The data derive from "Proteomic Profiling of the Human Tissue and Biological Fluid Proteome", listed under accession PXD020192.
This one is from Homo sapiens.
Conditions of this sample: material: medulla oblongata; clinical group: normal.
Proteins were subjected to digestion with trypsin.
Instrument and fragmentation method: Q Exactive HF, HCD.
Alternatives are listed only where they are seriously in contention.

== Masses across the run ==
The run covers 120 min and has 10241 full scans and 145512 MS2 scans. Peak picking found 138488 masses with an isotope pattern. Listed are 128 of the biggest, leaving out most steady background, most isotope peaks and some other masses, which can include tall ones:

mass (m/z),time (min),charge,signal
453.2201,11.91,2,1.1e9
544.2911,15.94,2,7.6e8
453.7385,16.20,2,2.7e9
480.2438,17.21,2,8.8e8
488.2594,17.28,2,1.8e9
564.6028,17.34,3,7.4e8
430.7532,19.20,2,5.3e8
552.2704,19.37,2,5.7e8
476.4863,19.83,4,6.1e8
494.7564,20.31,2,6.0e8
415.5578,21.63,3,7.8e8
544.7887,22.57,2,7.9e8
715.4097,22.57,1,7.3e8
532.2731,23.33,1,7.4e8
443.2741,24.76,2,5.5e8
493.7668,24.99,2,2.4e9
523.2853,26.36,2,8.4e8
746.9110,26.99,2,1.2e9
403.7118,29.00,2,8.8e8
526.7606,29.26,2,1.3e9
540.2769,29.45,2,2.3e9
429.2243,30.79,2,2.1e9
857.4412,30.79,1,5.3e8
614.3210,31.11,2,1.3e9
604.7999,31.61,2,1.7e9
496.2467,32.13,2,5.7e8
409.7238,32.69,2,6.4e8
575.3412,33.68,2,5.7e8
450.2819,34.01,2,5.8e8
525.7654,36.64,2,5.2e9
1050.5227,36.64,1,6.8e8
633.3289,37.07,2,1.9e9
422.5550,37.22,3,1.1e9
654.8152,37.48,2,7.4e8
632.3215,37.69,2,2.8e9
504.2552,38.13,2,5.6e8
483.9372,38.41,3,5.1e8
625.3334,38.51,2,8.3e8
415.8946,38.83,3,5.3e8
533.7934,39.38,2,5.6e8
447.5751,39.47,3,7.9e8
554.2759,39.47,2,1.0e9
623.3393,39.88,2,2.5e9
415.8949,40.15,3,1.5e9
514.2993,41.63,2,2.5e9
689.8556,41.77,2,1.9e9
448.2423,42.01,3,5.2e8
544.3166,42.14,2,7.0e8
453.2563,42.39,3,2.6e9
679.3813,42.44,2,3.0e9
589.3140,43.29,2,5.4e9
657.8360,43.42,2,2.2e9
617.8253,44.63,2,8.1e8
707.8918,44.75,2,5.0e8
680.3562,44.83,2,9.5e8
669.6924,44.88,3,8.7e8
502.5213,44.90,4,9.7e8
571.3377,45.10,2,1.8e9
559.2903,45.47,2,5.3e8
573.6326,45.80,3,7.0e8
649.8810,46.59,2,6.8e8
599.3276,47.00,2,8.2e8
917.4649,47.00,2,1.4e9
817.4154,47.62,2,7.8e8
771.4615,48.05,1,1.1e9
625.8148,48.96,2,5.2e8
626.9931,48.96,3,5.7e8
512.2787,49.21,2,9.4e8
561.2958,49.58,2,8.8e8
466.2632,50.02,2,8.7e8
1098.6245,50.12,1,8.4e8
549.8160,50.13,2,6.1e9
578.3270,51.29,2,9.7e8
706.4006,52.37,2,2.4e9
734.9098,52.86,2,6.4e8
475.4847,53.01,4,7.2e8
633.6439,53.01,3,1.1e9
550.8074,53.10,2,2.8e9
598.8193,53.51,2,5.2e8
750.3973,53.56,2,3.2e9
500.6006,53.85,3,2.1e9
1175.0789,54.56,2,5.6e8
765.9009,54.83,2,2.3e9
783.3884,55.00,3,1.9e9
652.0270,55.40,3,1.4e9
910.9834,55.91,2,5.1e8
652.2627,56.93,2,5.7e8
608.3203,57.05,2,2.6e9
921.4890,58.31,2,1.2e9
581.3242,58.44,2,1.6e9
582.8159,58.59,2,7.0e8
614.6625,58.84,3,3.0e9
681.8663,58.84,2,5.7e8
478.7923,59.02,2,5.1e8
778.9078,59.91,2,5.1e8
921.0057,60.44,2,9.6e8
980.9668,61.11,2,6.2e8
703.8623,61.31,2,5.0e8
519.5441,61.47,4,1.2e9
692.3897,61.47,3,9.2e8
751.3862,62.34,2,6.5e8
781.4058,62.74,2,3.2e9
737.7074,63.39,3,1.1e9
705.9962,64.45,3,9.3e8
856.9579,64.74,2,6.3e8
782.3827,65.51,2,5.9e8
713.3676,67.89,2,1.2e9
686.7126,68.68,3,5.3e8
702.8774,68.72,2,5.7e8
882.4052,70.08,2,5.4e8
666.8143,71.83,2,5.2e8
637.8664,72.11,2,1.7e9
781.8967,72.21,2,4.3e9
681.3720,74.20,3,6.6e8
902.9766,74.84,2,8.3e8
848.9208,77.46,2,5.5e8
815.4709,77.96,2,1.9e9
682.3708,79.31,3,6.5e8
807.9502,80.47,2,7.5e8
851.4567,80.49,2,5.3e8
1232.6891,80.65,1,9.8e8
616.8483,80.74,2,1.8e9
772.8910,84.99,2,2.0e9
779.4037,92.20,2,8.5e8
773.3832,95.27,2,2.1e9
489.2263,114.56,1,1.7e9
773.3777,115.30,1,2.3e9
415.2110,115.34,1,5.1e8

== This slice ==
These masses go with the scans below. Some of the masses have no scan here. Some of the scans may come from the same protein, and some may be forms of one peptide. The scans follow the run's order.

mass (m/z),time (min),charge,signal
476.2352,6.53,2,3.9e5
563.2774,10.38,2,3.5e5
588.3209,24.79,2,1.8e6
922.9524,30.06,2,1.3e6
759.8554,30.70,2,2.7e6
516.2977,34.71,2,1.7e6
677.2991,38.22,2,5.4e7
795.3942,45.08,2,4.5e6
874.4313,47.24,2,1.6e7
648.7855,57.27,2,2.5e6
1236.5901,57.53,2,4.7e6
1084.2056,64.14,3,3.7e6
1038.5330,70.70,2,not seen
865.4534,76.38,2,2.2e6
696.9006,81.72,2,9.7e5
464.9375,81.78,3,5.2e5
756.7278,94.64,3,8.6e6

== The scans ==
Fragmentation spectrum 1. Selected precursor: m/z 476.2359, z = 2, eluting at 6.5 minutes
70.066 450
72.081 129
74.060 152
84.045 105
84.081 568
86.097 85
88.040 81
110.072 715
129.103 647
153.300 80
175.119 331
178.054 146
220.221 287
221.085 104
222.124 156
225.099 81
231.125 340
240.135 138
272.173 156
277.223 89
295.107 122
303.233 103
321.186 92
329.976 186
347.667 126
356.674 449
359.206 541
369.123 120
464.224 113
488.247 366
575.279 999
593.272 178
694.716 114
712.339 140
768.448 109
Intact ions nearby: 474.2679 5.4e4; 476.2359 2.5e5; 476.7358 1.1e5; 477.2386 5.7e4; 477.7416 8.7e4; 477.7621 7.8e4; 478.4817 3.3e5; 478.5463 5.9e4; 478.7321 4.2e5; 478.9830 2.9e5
Explained peaks: [(175.119, "y1 +R"), (359.206, "y3 +PS"), (488.247, "y4 +E"), (575.279, "y5 +S"), (712.339, "y6 +H"), (356.674, "y6^2+"), (240.135, "b2 +(-17.03)-QK"), (464.224, "b4 +HS"), (593.272, "b5 +E"), (347.667, "y6-H2O^2+"), (222.124, "b2-H2O"), (84.045, "a1"), (225.099, "internal HS"), (70.066, "imm. P"), (84.081, "imm. K-NH3"), (110.072, "imm. H")]
ID: (-17.03)-QKHSEPSR - high
Protein: Neurofilament light polypeptide (NEFL, P07196)

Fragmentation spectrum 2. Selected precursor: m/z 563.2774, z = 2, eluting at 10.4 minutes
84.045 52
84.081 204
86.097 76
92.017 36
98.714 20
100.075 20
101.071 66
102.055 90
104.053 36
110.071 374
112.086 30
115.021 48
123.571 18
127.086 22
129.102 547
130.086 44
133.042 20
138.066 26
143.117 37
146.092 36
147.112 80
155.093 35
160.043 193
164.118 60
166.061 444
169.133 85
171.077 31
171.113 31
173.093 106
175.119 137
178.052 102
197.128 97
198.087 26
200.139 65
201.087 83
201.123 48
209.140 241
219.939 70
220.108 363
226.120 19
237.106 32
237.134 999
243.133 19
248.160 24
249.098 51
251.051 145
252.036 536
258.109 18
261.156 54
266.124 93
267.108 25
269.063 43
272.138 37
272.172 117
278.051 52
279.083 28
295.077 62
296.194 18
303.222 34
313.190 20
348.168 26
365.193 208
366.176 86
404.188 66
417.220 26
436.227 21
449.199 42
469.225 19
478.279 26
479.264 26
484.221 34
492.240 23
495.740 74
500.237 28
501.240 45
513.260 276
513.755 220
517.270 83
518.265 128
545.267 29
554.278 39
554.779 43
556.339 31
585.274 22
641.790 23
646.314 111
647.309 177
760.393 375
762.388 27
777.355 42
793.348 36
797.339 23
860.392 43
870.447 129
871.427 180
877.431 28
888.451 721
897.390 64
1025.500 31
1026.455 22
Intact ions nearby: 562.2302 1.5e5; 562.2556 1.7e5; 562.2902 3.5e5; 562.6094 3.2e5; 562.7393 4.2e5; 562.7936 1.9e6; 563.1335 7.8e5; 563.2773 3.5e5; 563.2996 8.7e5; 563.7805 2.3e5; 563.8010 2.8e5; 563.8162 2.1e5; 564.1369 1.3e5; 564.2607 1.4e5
Explained peaks: [(147.112, "y1 +K"), (261.156, "y2 +N"), (518.265, "y4 +QQ(+0.98)"), (647.309, "y5 +E"), (760.393, "y6 +L"), (513.755, "y8^2+ +HE"), (237.134, "b2 +VH"), (366.176, "b3 +E"), (479.264, "b4 +L"), (129.102, "y1-H2O"), (130.086, "y1-NH3"), (501.240, "y4-NH3"), (871.427, "y7-H2O"), (348.168, "b3-H2O"), (209.140, "a2"), (554.278, "parent-H2O^2+"), (554.779, "parent-NH3^2+"), (500.237, "internal ELEQ"), (84.045, "imm. E-H2O"), (84.081, "imm. K-NH3"), (86.097, "imm. L/I"), (101.071, "imm. Q"), (102.055, "imm. E"), (110.071, "imm. H")]
ID: VHELEQQ(+0.98)NK - low; else VHELEQ(+0.98)QNK - very low; else VHELEQQNK isolated at M+1 - very low
Protein: Neurofilament light polypeptide (NEFL, P07196)

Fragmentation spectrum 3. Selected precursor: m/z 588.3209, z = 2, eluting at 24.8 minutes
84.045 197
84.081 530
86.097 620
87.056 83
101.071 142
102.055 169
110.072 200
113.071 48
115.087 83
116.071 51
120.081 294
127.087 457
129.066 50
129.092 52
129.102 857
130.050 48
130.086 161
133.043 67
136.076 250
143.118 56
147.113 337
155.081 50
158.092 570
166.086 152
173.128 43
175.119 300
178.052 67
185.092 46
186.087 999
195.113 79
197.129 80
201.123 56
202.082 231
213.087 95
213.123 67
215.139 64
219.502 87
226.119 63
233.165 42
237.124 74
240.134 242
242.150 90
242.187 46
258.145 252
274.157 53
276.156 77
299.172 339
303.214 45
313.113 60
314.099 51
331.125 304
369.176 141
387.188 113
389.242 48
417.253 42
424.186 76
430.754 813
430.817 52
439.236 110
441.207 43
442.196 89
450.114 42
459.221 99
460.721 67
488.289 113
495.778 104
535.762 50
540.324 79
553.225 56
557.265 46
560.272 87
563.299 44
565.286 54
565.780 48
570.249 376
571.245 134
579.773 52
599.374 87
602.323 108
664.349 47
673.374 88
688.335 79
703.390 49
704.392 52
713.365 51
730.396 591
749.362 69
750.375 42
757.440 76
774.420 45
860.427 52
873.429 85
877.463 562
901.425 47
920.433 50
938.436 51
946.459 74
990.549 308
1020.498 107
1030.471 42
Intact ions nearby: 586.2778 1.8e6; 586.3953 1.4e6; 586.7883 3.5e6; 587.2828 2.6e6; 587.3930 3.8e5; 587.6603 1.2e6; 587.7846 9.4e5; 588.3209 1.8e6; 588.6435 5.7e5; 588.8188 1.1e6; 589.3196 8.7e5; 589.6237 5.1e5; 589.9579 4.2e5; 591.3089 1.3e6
Explained peaks: [(147.113, "y1 +K"), (303.214, "y2 +R"), (417.253, "y3 +N"), (488.289, "y4 +A"), (673.374, "y6 +AN"), (730.396, "y7 +G"), (877.463, "y8 +F"), (439.236, "y8^2+"), (990.549, "y9 +L"), (495.778, "y9^2+"), (186.087, "b2 +(+57.02)-GA"), (299.172, "b3 +L"), (688.335, "b7"), (873.429, "b9 +AN"), (129.102, "y1-H2O"), (130.086, "y1-NH3"), (713.365, "y7-NH3"), (87.056, "a1"), (158.092, "a2"), (84.081, "imm. K-NH3"), (86.097, "imm. L/I"), (120.081, "imm. F")]
ID: (+57.02)-GALFGANANRK - medium
Protein: V-type proton ATPase subunit E 1 (ATP6V1E1, P36543), if the peptide is right

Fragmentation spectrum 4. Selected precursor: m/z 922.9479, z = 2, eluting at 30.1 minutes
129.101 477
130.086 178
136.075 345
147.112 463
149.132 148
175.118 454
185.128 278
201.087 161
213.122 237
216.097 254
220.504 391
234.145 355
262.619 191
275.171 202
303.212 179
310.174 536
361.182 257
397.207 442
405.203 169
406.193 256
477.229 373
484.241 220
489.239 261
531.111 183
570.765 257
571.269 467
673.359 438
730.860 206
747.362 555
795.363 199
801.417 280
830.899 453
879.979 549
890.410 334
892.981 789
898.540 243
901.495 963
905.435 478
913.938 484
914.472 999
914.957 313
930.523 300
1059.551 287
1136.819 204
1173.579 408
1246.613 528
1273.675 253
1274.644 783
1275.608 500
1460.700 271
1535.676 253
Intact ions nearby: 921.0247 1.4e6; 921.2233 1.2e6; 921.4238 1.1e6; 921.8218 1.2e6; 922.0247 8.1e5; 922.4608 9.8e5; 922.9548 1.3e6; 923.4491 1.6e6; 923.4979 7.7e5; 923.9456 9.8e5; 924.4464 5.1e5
Explained peaks: [(175.118, "y1 +R"), (361.182, "y3 +GE"), (489.239, "y4 +Q"), (673.359, "y6 +AL"), (801.417, "y7 +Q"), (1173.579, "y10 +N(+0.98)EK"), (1460.700, "y13 +DAT"), (795.363, "y14^2+ +E"), (185.128, "b2 +LA"), (571.269, "b6"), (913.938, "parent-H2O^2+")]
ID: LAAEDATN(+0.98)EKQALQGER - low; else LAAEDATNEKQ(+0.98)ALQGER - very low
The doubt is over which residue is modified.
Protein: Neurofilament light polypeptide (NEFL, P07196)

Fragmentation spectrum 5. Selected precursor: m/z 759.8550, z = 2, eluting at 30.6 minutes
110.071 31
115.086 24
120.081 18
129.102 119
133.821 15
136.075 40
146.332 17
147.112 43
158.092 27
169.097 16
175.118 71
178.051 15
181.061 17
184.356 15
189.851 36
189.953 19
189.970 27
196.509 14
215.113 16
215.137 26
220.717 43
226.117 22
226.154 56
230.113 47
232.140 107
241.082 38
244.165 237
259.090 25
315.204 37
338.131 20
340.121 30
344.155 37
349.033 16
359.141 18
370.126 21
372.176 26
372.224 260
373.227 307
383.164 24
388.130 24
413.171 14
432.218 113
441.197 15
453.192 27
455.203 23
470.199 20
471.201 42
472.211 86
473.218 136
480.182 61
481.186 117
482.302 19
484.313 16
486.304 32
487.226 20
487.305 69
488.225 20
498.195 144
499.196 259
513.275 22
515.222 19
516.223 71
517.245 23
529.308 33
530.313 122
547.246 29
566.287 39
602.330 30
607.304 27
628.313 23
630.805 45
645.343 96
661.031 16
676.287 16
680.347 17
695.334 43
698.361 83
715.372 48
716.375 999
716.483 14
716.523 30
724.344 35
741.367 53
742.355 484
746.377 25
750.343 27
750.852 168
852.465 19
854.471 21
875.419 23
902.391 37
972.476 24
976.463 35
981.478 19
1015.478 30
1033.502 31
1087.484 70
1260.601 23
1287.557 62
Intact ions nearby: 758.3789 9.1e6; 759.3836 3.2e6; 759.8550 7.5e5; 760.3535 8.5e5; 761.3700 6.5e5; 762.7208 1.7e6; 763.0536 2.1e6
Explained peaks: [(175.118, "y1 +R"), (232.140, "y2 +G"), (432.218, "y4 +AE"), (547.246, "y5 +D"), (676.287, "y6 +E"), (566.287, "y10^2+"), (1260.601, "y11 +E"), (630.805, "y11^2+"), (695.334, "y12^2+ +E"), (259.090, "b2 +EE"), (388.130, "b3 +E"), (972.476, "b8"), (1087.484, "b9 +D"), (1287.557, "b11 +AE"), (158.092, "y1-NH3"), (215.113, "y2-NH3"), (344.155, "y3-NH3"), (902.391, "y8-NH3"), (1015.478, "y9-NH3"), (241.082, "b2-H2O"), (370.126, "b3-H2O"), (750.852, "parent-H2O^2+")]
ID: EEEVLSREDAEGR - high
Protein: Neurofilament light polypeptide (NEFL, P07196)

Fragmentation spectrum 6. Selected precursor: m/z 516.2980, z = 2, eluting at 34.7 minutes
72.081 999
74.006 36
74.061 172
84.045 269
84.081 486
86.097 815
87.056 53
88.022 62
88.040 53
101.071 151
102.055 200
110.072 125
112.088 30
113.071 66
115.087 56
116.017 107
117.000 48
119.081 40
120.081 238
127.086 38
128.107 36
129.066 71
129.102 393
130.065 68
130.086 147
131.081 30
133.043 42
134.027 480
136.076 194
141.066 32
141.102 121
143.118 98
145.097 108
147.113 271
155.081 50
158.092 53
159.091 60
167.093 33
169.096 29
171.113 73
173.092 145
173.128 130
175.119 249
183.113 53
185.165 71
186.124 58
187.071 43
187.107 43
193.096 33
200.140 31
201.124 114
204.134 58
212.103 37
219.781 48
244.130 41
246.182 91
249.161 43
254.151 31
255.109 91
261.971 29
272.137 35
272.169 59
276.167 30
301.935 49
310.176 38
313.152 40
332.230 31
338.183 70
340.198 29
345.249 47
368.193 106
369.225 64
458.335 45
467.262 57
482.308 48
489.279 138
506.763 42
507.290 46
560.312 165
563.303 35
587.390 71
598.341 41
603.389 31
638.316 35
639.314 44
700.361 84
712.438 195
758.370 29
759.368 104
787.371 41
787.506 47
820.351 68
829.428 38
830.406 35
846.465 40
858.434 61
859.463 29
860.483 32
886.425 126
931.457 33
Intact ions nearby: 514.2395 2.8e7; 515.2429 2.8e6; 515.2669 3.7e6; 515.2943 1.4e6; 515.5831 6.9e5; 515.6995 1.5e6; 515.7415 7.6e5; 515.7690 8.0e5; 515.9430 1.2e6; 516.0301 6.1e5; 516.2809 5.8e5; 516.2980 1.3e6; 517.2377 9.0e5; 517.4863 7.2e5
Explained peaks: nothing assigned
ID: no reliable match

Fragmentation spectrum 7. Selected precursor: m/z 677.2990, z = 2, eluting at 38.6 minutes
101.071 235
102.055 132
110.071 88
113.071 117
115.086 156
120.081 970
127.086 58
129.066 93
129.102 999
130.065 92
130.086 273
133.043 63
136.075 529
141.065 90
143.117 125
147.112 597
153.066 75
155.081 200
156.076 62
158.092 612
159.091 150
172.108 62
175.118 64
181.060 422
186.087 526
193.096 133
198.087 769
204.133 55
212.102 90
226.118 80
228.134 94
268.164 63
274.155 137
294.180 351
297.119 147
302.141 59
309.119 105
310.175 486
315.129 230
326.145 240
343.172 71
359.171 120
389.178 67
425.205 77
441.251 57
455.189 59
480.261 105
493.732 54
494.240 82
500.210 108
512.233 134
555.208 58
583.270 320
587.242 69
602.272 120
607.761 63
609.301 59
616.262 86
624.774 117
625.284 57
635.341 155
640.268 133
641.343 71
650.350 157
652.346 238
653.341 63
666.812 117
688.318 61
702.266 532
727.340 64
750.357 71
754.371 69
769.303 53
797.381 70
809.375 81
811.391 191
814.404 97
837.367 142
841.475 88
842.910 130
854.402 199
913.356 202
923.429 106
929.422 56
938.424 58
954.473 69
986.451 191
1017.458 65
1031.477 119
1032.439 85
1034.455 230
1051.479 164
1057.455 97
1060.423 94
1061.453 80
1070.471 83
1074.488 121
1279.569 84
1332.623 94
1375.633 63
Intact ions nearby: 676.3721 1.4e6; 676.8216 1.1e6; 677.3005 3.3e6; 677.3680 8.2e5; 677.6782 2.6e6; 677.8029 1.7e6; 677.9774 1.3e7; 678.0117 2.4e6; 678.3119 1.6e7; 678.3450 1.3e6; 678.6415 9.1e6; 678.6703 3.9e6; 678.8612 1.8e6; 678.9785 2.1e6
Explained peaks: [(147.112, "y1 +K"), (294.180, "y2 +F"), (480.261, "y3 +W"), (609.301, "y4 +E"), (809.375, "y6 +AE"), (923.429, "y7 +N"), (1051.479, "y8 +Q"), (616.262, "b5"), (1060.423, "b8 +EEW"), (129.102, "y1-H2O"), (130.086, "y1-NH3"), (1034.455, "y8-NH3"), (101.071, "imm. Q"), (102.055, "imm. E"), (120.081, "imm. F"), (159.091, "imm. W")]
ID: (+57.02)-NMQNAEEWFK - medium
Protein: Neurofilament light polypeptide (NEFL, P07196), if the peptide is right

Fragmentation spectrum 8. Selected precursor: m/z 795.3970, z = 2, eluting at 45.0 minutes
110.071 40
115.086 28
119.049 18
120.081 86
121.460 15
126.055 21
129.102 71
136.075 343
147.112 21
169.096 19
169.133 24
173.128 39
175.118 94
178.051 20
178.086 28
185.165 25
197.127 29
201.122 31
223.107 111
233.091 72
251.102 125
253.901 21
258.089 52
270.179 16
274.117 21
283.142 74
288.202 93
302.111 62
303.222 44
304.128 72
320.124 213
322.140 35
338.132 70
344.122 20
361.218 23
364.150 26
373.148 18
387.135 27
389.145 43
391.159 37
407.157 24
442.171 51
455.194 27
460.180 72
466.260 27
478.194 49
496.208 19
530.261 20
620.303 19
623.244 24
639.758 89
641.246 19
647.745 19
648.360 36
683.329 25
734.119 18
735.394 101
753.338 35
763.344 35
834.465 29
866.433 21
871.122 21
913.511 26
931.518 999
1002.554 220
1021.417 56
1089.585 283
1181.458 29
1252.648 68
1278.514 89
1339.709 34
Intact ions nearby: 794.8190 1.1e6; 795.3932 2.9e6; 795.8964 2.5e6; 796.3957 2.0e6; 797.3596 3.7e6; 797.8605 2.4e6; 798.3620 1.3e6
Explained peaks: [(175.118, "y1 +R"), (361.218, "y3 +SV"), (648.360, "y6 +SSL"), (735.394, "y7 +S"), (834.465, "y8 +V"), (931.518, "y9 +P"), (466.260, "y9^2+"), (1002.554, "y10 +A"), (1089.585, "y11 +S"), (1252.648, "y12 +Y"), (251.102, "b2 +YS"), (338.132, "b3 +S"), (913.511, "y9-H2O"), (233.091, "b2-H2O"), (320.124, "b3-H2O"), (223.107, "a2"), (169.096, "internal AP"), (169.133, "internal PV-CO"), (173.128, "internal SL-CO"), (197.127, "internal PV"), (201.122, "internal SL"), (304.128, "internal YSA-H2O"), (322.140, "internal YSA"), (136.075, "imm. Y")]
ID: YSSYSAPVSSSLSVR - high
Protein: Neurofilament light polypeptide (NEFL, P07196)

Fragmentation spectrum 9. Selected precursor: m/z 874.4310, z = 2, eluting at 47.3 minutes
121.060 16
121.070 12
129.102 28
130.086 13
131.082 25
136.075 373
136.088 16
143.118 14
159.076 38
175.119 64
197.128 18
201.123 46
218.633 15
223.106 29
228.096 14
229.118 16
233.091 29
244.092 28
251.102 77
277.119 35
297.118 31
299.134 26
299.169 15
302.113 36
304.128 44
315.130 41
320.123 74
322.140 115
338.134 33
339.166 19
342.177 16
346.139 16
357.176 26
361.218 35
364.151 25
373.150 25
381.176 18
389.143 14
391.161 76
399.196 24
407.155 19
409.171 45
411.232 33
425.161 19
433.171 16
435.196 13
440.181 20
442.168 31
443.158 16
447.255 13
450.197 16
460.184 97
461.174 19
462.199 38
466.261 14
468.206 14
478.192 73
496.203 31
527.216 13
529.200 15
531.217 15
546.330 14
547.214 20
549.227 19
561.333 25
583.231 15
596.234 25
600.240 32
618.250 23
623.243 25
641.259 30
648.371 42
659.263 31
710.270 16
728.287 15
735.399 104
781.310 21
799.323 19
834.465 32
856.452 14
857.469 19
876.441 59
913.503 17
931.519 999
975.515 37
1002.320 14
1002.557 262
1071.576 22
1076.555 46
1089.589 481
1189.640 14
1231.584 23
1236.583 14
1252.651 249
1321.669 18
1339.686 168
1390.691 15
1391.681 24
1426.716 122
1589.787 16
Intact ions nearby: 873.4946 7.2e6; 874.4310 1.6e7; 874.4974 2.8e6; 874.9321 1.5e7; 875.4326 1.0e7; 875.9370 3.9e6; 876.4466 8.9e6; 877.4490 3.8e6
Compared with scan 8, the neutral mass is about 158.07 Da heavier. The peaks in common include scan 8's y6, y7, y8, y9, y9^2+, y10, y11 and y12. Moved by the same mass: scan 8's b2 to 409.171 (b4 here), b3 to 496.203 (b5 here).
Explained peaks: [(175.119, "y1 +R"), (361.218, "y3 +SV"), (561.333, "y5 +SL"), (648.371, "y6 +S"), (735.399, "y7 +S"), (834.465, "y8 +V"), (931.519, "y9 +P"), (466.261, "y9^2+"), (1002.557, "y10 +A"), (1089.589, "y11 +S"), (1252.651, "y12 +Y"), (1339.686, "y13 +S"), (1426.716, "y14 +S"), (1589.787, "y15 +Y"), (159.076, "b2 +SA"), (322.140, "b3 +Y"), (409.171, "b4 +S"), (496.203, "b5 +S"), (659.263, "b6 +Y"), (913.503, "y9-H2O"), (1071.576, "y11-H2O"), (1321.669, "y13-H2O"), (304.128, "b3-H2O"), (391.161, "b4-H2O"), (478.192, "b5-H2O"), (641.259, "b6-H2O"), (728.287, "b7-H2O"), (799.323, "b8-H2O"), (131.082, "a2"), (381.176, "a4"), (468.206, "a5"), (197.128, "internal PV"), (201.123, "internal SL"), (223.106, "internal YS-CO"), (233.091, "internal YS-H2O"), (251.102, "internal YS"), (320.123, "internal YSS-H2O"), (338.134, "internal YSS"), (136.075, "imm. Y")]
ID: SAYSSYSAPVSSSLSVR - high
Protein: Neurofilament light polypeptide (NEFL, P07196)

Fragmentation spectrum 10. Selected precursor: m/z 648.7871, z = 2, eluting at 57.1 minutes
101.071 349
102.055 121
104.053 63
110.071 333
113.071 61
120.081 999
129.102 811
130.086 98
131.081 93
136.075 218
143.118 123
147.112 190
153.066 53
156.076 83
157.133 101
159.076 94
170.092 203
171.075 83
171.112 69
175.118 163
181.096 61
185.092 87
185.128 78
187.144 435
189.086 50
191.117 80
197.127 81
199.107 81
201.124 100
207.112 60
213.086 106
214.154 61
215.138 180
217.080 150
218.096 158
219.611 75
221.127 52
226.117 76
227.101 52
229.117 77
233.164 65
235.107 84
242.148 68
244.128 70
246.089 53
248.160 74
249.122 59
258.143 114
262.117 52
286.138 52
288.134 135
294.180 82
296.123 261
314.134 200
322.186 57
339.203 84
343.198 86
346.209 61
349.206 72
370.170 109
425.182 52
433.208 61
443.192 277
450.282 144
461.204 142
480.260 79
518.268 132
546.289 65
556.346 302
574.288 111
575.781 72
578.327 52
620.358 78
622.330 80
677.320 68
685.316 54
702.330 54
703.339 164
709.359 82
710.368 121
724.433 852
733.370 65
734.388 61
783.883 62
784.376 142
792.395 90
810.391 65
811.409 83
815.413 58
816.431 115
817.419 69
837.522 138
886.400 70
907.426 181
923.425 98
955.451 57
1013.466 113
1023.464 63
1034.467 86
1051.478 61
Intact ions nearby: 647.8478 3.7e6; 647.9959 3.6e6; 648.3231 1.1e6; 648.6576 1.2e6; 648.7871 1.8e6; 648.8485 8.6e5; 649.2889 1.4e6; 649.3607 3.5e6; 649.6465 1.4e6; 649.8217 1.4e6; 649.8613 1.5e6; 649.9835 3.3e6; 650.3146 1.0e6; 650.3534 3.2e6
Explained peaks: [(147.112, "y1 +K"), (294.180, "y2 +F"), (480.260, "y3 +W"), (923.425, "y7"), (1051.478, "y8 +Q"), (246.089, "b2 +NM"), (129.102, "y1-H2O"), (130.086, "y1-NH3"), (1034.467, "y8-NH3"), (218.096, "a2"), (101.071, "imm. Q"), (102.055, "imm. E"), (104.053, "imm. M"), (120.081, "imm. F")]
ID: NMQNAEEWFK - high
Protein: Neurofilament light polypeptide (NEFL, P07196)
Probably co-isolated: DPTFIPAPIQAK (2+), giving b2 213.086, b3 314.134, y3 346.209, b4 461.204, y5 556.346, b5 574.288, y7 724.433, y8 837.522

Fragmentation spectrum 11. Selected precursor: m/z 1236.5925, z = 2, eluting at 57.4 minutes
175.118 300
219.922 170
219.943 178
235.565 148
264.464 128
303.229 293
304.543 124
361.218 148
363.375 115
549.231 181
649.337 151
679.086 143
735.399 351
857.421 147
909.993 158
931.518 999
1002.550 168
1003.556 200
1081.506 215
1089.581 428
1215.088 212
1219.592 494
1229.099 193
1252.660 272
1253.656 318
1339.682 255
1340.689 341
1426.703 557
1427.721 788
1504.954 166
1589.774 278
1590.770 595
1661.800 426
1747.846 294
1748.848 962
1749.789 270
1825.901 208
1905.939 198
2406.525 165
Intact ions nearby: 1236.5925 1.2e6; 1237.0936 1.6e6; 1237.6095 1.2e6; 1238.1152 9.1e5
Explained peaks: [(175.118, "y1 +R"), (361.218, "y3 +SV"), (735.399, "y7"), (931.518, "y9 +PV"), (1002.550, "y10 +A"), (1089.581, "y11 +S"), (1252.660, "y12 +Y"), (1339.682, "y13 +S"), (1426.703, "y14 +S"), (1589.774, "y15 +Y"), (1747.846, "y17 +SA"), (549.231, "b6-H2O"), (1003.556, "y10 13C"), (1253.656, "y12 13C"), (1340.689, "y13 13C"), (1590.770, "y15 13C"), (1748.848, "y17 13C")]
ID: SGYSTARSAYSSYSAPVSSSLSVR isolated at M+2 - fairly high
Protein: Neurofilament light polypeptide (NEFL, P07196)

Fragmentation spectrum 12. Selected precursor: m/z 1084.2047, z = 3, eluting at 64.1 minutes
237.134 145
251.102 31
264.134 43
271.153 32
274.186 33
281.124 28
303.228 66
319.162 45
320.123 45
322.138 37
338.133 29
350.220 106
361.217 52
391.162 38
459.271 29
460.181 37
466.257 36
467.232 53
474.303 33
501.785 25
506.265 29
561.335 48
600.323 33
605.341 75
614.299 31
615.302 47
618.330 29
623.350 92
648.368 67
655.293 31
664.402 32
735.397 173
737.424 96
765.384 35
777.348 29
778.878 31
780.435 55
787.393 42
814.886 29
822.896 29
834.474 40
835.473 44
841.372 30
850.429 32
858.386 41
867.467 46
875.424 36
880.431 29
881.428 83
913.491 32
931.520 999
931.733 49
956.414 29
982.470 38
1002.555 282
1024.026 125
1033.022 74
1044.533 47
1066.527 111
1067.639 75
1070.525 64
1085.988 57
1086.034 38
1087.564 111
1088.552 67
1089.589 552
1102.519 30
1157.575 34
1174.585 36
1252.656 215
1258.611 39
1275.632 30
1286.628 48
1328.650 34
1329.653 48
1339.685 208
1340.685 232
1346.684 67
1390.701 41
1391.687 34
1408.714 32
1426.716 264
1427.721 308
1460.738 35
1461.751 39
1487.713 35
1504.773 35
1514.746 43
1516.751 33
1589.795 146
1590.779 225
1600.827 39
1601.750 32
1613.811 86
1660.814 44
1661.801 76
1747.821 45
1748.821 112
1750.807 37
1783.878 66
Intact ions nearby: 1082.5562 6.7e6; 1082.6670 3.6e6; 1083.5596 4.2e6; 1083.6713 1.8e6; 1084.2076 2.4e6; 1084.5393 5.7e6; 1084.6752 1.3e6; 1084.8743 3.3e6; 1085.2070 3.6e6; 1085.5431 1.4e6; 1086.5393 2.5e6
Explained peaks: [(274.186, "y2 +VR"), (361.217, "y3 +S"), (474.303, "y4 +L"), (561.335, "y5 +S"), (648.368, "y6 +S"), (735.397, "y7 +S"), (834.474, "y8 +V"), (931.520, "y9 +P"), (466.257, "y9^2+"), (1002.555, "y10 +A"), (501.785, "y10^2+"), (1089.589, "y11 +S"), (1252.656, "y12 +Y"), (1339.685, "y13 +S"), (1426.716, "y14 +S"), (1589.795, "y15 +Y"), (1660.814, "y16 +A"), (237.134, "b2 +VH"), (350.220, "b3 +I"), (623.350, "b6 +SSV"), (1408.714, "y14-H2O"), (506.265, "b5-H2O"), (605.341, "b6-H2O"), (1328.650, "b13-NH3"), (251.102, "internal YS"), (320.123, "internal YSS-H2O"), (322.138, "internal SAY"), (338.133, "internal YSS"), (835.473, "y8 13C"), (1329.653, "b13-NH3 13C"), (1340.685, "y13 13C"), (1427.721, "y14 13C")]
ID: VHISSVRSGYSTARSAYSSYSAPVSSSLSVR isolated at M+2 - fairly high
Protein: Neurofilament light polypeptide (NEFL, P07196)

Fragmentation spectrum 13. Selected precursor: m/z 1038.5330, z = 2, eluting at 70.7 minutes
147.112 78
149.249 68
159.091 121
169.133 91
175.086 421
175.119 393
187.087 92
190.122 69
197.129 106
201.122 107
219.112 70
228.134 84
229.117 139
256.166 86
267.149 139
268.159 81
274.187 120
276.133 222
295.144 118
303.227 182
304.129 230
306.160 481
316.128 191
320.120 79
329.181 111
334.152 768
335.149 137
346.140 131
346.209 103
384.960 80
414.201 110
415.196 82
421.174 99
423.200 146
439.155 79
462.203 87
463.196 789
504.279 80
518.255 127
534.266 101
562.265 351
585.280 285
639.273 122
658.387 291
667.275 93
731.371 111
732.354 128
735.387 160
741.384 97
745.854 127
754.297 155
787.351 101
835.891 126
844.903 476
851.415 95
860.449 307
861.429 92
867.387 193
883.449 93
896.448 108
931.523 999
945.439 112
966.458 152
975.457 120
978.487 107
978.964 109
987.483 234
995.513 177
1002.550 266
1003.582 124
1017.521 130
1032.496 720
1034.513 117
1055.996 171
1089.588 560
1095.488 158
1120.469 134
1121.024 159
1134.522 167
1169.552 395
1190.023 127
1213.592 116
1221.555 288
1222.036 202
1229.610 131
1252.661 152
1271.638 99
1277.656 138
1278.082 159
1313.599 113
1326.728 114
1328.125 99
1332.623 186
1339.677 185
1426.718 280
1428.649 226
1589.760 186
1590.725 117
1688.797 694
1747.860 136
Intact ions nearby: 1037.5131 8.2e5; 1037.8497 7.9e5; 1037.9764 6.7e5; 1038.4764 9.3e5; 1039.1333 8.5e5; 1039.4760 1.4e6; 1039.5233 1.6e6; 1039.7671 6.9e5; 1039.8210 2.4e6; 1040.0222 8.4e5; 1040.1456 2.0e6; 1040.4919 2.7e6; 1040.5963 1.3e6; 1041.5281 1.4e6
Compared with scan 9, this peptide measures about 328.20 Da heavier. Shared peaks include scan 9's y7, y9, y10, y11, y12, y13, y14 and y15.
Explained peaks: [(175.119, "y1 +R"), (274.187, "y2 +V"), (735.387, "y7"), (931.523, "y9 +PV"), (1002.550, "y10 +A"), (1089.588, "y11 +S"), (1252.661, "y12 +Y"), (1339.677, "y13 +S"), (1426.718, "y14 +S"), (1589.760, "y15 +Y"), (1747.860, "y17 +SA"), (1428.649, "b14")]
ID: TARSAYSSYSAPVSSSLSVR - fairly high
Protein: Neurofilament light polypeptide (NEFL, P07196)

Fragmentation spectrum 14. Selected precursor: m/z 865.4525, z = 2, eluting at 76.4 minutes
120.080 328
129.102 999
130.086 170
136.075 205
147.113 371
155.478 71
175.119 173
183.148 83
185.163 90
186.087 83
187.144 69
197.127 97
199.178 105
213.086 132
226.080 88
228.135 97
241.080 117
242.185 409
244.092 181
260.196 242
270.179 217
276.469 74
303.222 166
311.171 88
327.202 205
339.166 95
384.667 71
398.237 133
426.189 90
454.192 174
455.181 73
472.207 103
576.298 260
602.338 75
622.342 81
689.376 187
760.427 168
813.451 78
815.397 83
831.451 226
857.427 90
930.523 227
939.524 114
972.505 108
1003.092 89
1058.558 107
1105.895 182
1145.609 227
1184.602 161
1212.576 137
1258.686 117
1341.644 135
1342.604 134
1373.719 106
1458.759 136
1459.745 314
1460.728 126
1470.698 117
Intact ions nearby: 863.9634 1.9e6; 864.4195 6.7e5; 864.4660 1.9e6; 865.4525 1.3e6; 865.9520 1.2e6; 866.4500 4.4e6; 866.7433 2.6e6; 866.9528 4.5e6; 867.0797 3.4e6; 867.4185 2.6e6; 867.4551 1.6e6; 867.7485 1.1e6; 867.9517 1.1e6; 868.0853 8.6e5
Explained peaks: [(147.113, "y1 +K"), (260.196, "y2 +L"), (576.298, "y5 +SND"), (689.376, "y6 +I"), (760.427, "y7 +A"), (831.451, "y8 +A"), (930.523, "y9 +V"), (1145.609, "y11 +SQ"), (1258.686, "y12 +L"), (1373.719, "y13 +D"), (244.092, "b2 +EN"), (472.207, "b4 +LD"), (1470.698, "b14"), (129.102, "y1-H2O"), (130.086, "y1-NH3"), (242.185, "y2-H2O"), (813.451, "y8-H2O"), (226.080, "b2-H2O"), (339.166, "b3-H2O"), (454.192, "b4-H2O"), (455.181, "b4-NH3")]
ID: ENLDLSQVAAISNDLK - high
Protein: Neurofilament light polypeptide (NEFL, P07196)

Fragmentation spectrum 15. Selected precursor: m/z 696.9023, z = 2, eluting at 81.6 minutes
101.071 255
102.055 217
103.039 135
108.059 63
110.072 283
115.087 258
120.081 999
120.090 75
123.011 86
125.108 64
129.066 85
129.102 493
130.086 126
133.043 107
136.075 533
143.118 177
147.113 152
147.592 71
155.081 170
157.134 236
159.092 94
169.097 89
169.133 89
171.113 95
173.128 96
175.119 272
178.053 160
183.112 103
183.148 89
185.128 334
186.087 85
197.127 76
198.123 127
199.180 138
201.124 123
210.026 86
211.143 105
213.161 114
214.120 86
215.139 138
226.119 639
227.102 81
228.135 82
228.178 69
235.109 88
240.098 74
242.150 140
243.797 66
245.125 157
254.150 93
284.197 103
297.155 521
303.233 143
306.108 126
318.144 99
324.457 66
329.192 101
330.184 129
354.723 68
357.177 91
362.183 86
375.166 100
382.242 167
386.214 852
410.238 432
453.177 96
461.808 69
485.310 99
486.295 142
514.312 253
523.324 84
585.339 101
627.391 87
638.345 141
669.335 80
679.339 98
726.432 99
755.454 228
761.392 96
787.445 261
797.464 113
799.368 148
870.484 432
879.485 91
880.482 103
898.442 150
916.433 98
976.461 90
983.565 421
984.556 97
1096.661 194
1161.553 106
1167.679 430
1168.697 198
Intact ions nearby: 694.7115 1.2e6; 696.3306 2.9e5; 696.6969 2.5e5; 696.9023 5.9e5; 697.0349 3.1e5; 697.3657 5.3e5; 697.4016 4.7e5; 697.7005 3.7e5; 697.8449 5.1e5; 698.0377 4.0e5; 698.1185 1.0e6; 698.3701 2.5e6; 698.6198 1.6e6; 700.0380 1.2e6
Explained peaks: [(175.119, "y1 +R"), (386.214, "y4 +PGG"), (514.312, "y5 +K"), (627.391, "y6 +L"), (755.454, "y7 +Q"), (870.484, "y8 +D"), (983.565, "y9 +I"), (1096.661, "y10 +L"), (1167.679, "y11 +A"), (226.119, "b2 +PQ"), (297.155, "b3 +A"), (410.238, "b4 +L"), (523.324, "b5 +I"), (638.345, "b6 +D"), (879.485, "b8 +QL"), (198.123, "a2"), (382.242, "a4"), (357.177, "internal IDQ"), (101.071, "imm. Q"), (880.482, "b8 13C")]
ID: PQALIDQLKPGGR - high
Protein: Protein-L-isoaspartate(D-aspartate) O-methyltransferase (PCMT1, P22061)

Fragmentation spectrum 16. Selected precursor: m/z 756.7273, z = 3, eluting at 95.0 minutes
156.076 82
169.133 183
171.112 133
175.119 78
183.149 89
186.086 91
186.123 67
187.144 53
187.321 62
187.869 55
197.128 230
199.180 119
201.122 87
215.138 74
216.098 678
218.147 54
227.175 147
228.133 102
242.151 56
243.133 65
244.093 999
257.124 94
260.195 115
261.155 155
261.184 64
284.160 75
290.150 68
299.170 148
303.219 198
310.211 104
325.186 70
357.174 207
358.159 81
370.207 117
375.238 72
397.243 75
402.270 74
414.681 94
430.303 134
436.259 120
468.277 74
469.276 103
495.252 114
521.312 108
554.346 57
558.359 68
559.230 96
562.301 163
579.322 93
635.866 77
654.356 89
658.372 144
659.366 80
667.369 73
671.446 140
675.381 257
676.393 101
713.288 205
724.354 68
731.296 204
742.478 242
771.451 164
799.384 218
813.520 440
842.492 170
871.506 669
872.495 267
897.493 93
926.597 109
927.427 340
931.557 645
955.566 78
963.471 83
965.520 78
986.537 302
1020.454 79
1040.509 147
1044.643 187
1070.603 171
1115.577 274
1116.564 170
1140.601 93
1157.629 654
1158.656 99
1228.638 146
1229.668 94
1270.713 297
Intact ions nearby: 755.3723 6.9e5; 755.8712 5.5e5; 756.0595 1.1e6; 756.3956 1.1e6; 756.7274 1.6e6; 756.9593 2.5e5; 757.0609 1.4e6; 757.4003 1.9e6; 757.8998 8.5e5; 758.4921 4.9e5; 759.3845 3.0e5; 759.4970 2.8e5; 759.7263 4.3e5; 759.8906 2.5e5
Explained peaks: [(218.147, "y2 +AK"), (402.270, "y4 +AL"), (562.301, "y5 +C(+57.02)"), (675.381, "y6 +L"), (871.506, "y8 +PV"), (436.259, "y8^2+"), (986.537, "y9 +D"), (1115.577, "y10 +E"), (1228.638, "y11 +L"), (731.296, "b6"), (927.427, "b8 +PV"), (1040.509, "b9 +L"), (201.122, "y2-NH3"), (713.288, "b6-H2O"), (290.150, "a2"), (284.160, "internal SPV"), (310.211, "internal PVL"), (358.159, "internal LED"), (397.243, "internal SPVL"), (495.252, "internal PNSPV"), (667.369, "internal PVLLED")]
ID: W(+31.99)VDPNSPVLLEDPVLC(+57.02)ALAK - fairly high
Protein: Aldo-keto reductase family 1 member C3 (AKR1C3, P42330) (or a close relative)

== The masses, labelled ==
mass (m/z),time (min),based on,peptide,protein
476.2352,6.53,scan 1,(-17.03)-QKHSEPSR,NEFL
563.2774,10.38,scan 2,VHELEQQ(+0.98)NK (modification uncertain),NEFL
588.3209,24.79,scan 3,(+57.02)-GALFGANANRK (uncertain),"ATP6V1E1, if the peptide is right"
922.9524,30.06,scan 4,LAAEDATN(+0.98)EKQALQGER (site uncertain),NEFL
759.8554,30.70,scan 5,EEEVLSREDAEGR,NEFL
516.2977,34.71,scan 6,unknown,-
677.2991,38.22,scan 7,(+57.02)-NMQNAEEWFK (uncertain),"NEFL, if the peptide is right"
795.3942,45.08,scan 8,YSSYSAPVSSSLSVR,NEFL
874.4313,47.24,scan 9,SAYSSYSAPVSSSLSVR,NEFL
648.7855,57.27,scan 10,NMQNAEEWFK,NEFL
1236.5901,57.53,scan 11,SGYSTARSAYSSYSAPVSSSLSVR isolated at M+2,NEFL
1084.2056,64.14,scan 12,VHISSVRSGYSTARSAYSSYSAPVSSSLSVR isolated at M+2,NEFL
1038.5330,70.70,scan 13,TARSAYSSYSAPVSSSLSVR,NEFL
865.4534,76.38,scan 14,ENLDLSQVAAISNDLK,NEFL
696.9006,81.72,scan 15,PQALIDQLKPGGR,PCMT1
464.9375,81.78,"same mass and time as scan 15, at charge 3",PQALIDQLKPGGR,PCMT1
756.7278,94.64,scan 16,W(+31.99)VDPNSPVLLEDPVLC(+57.02)ALAK,AKR1C3 (or a close relative)

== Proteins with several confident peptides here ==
- Scans 1, 2, 4, 5, 8, 9, 10, 11, 12, 13 and 14: 11 peptides of Neurofilament light polypeptide (NEFL, P07196). These scans cover residues 24-54, 69-84, 108-116, 127-134, 148-164, 179-191 and 272-281 of its 543 residues. Scan 7 may belong here too.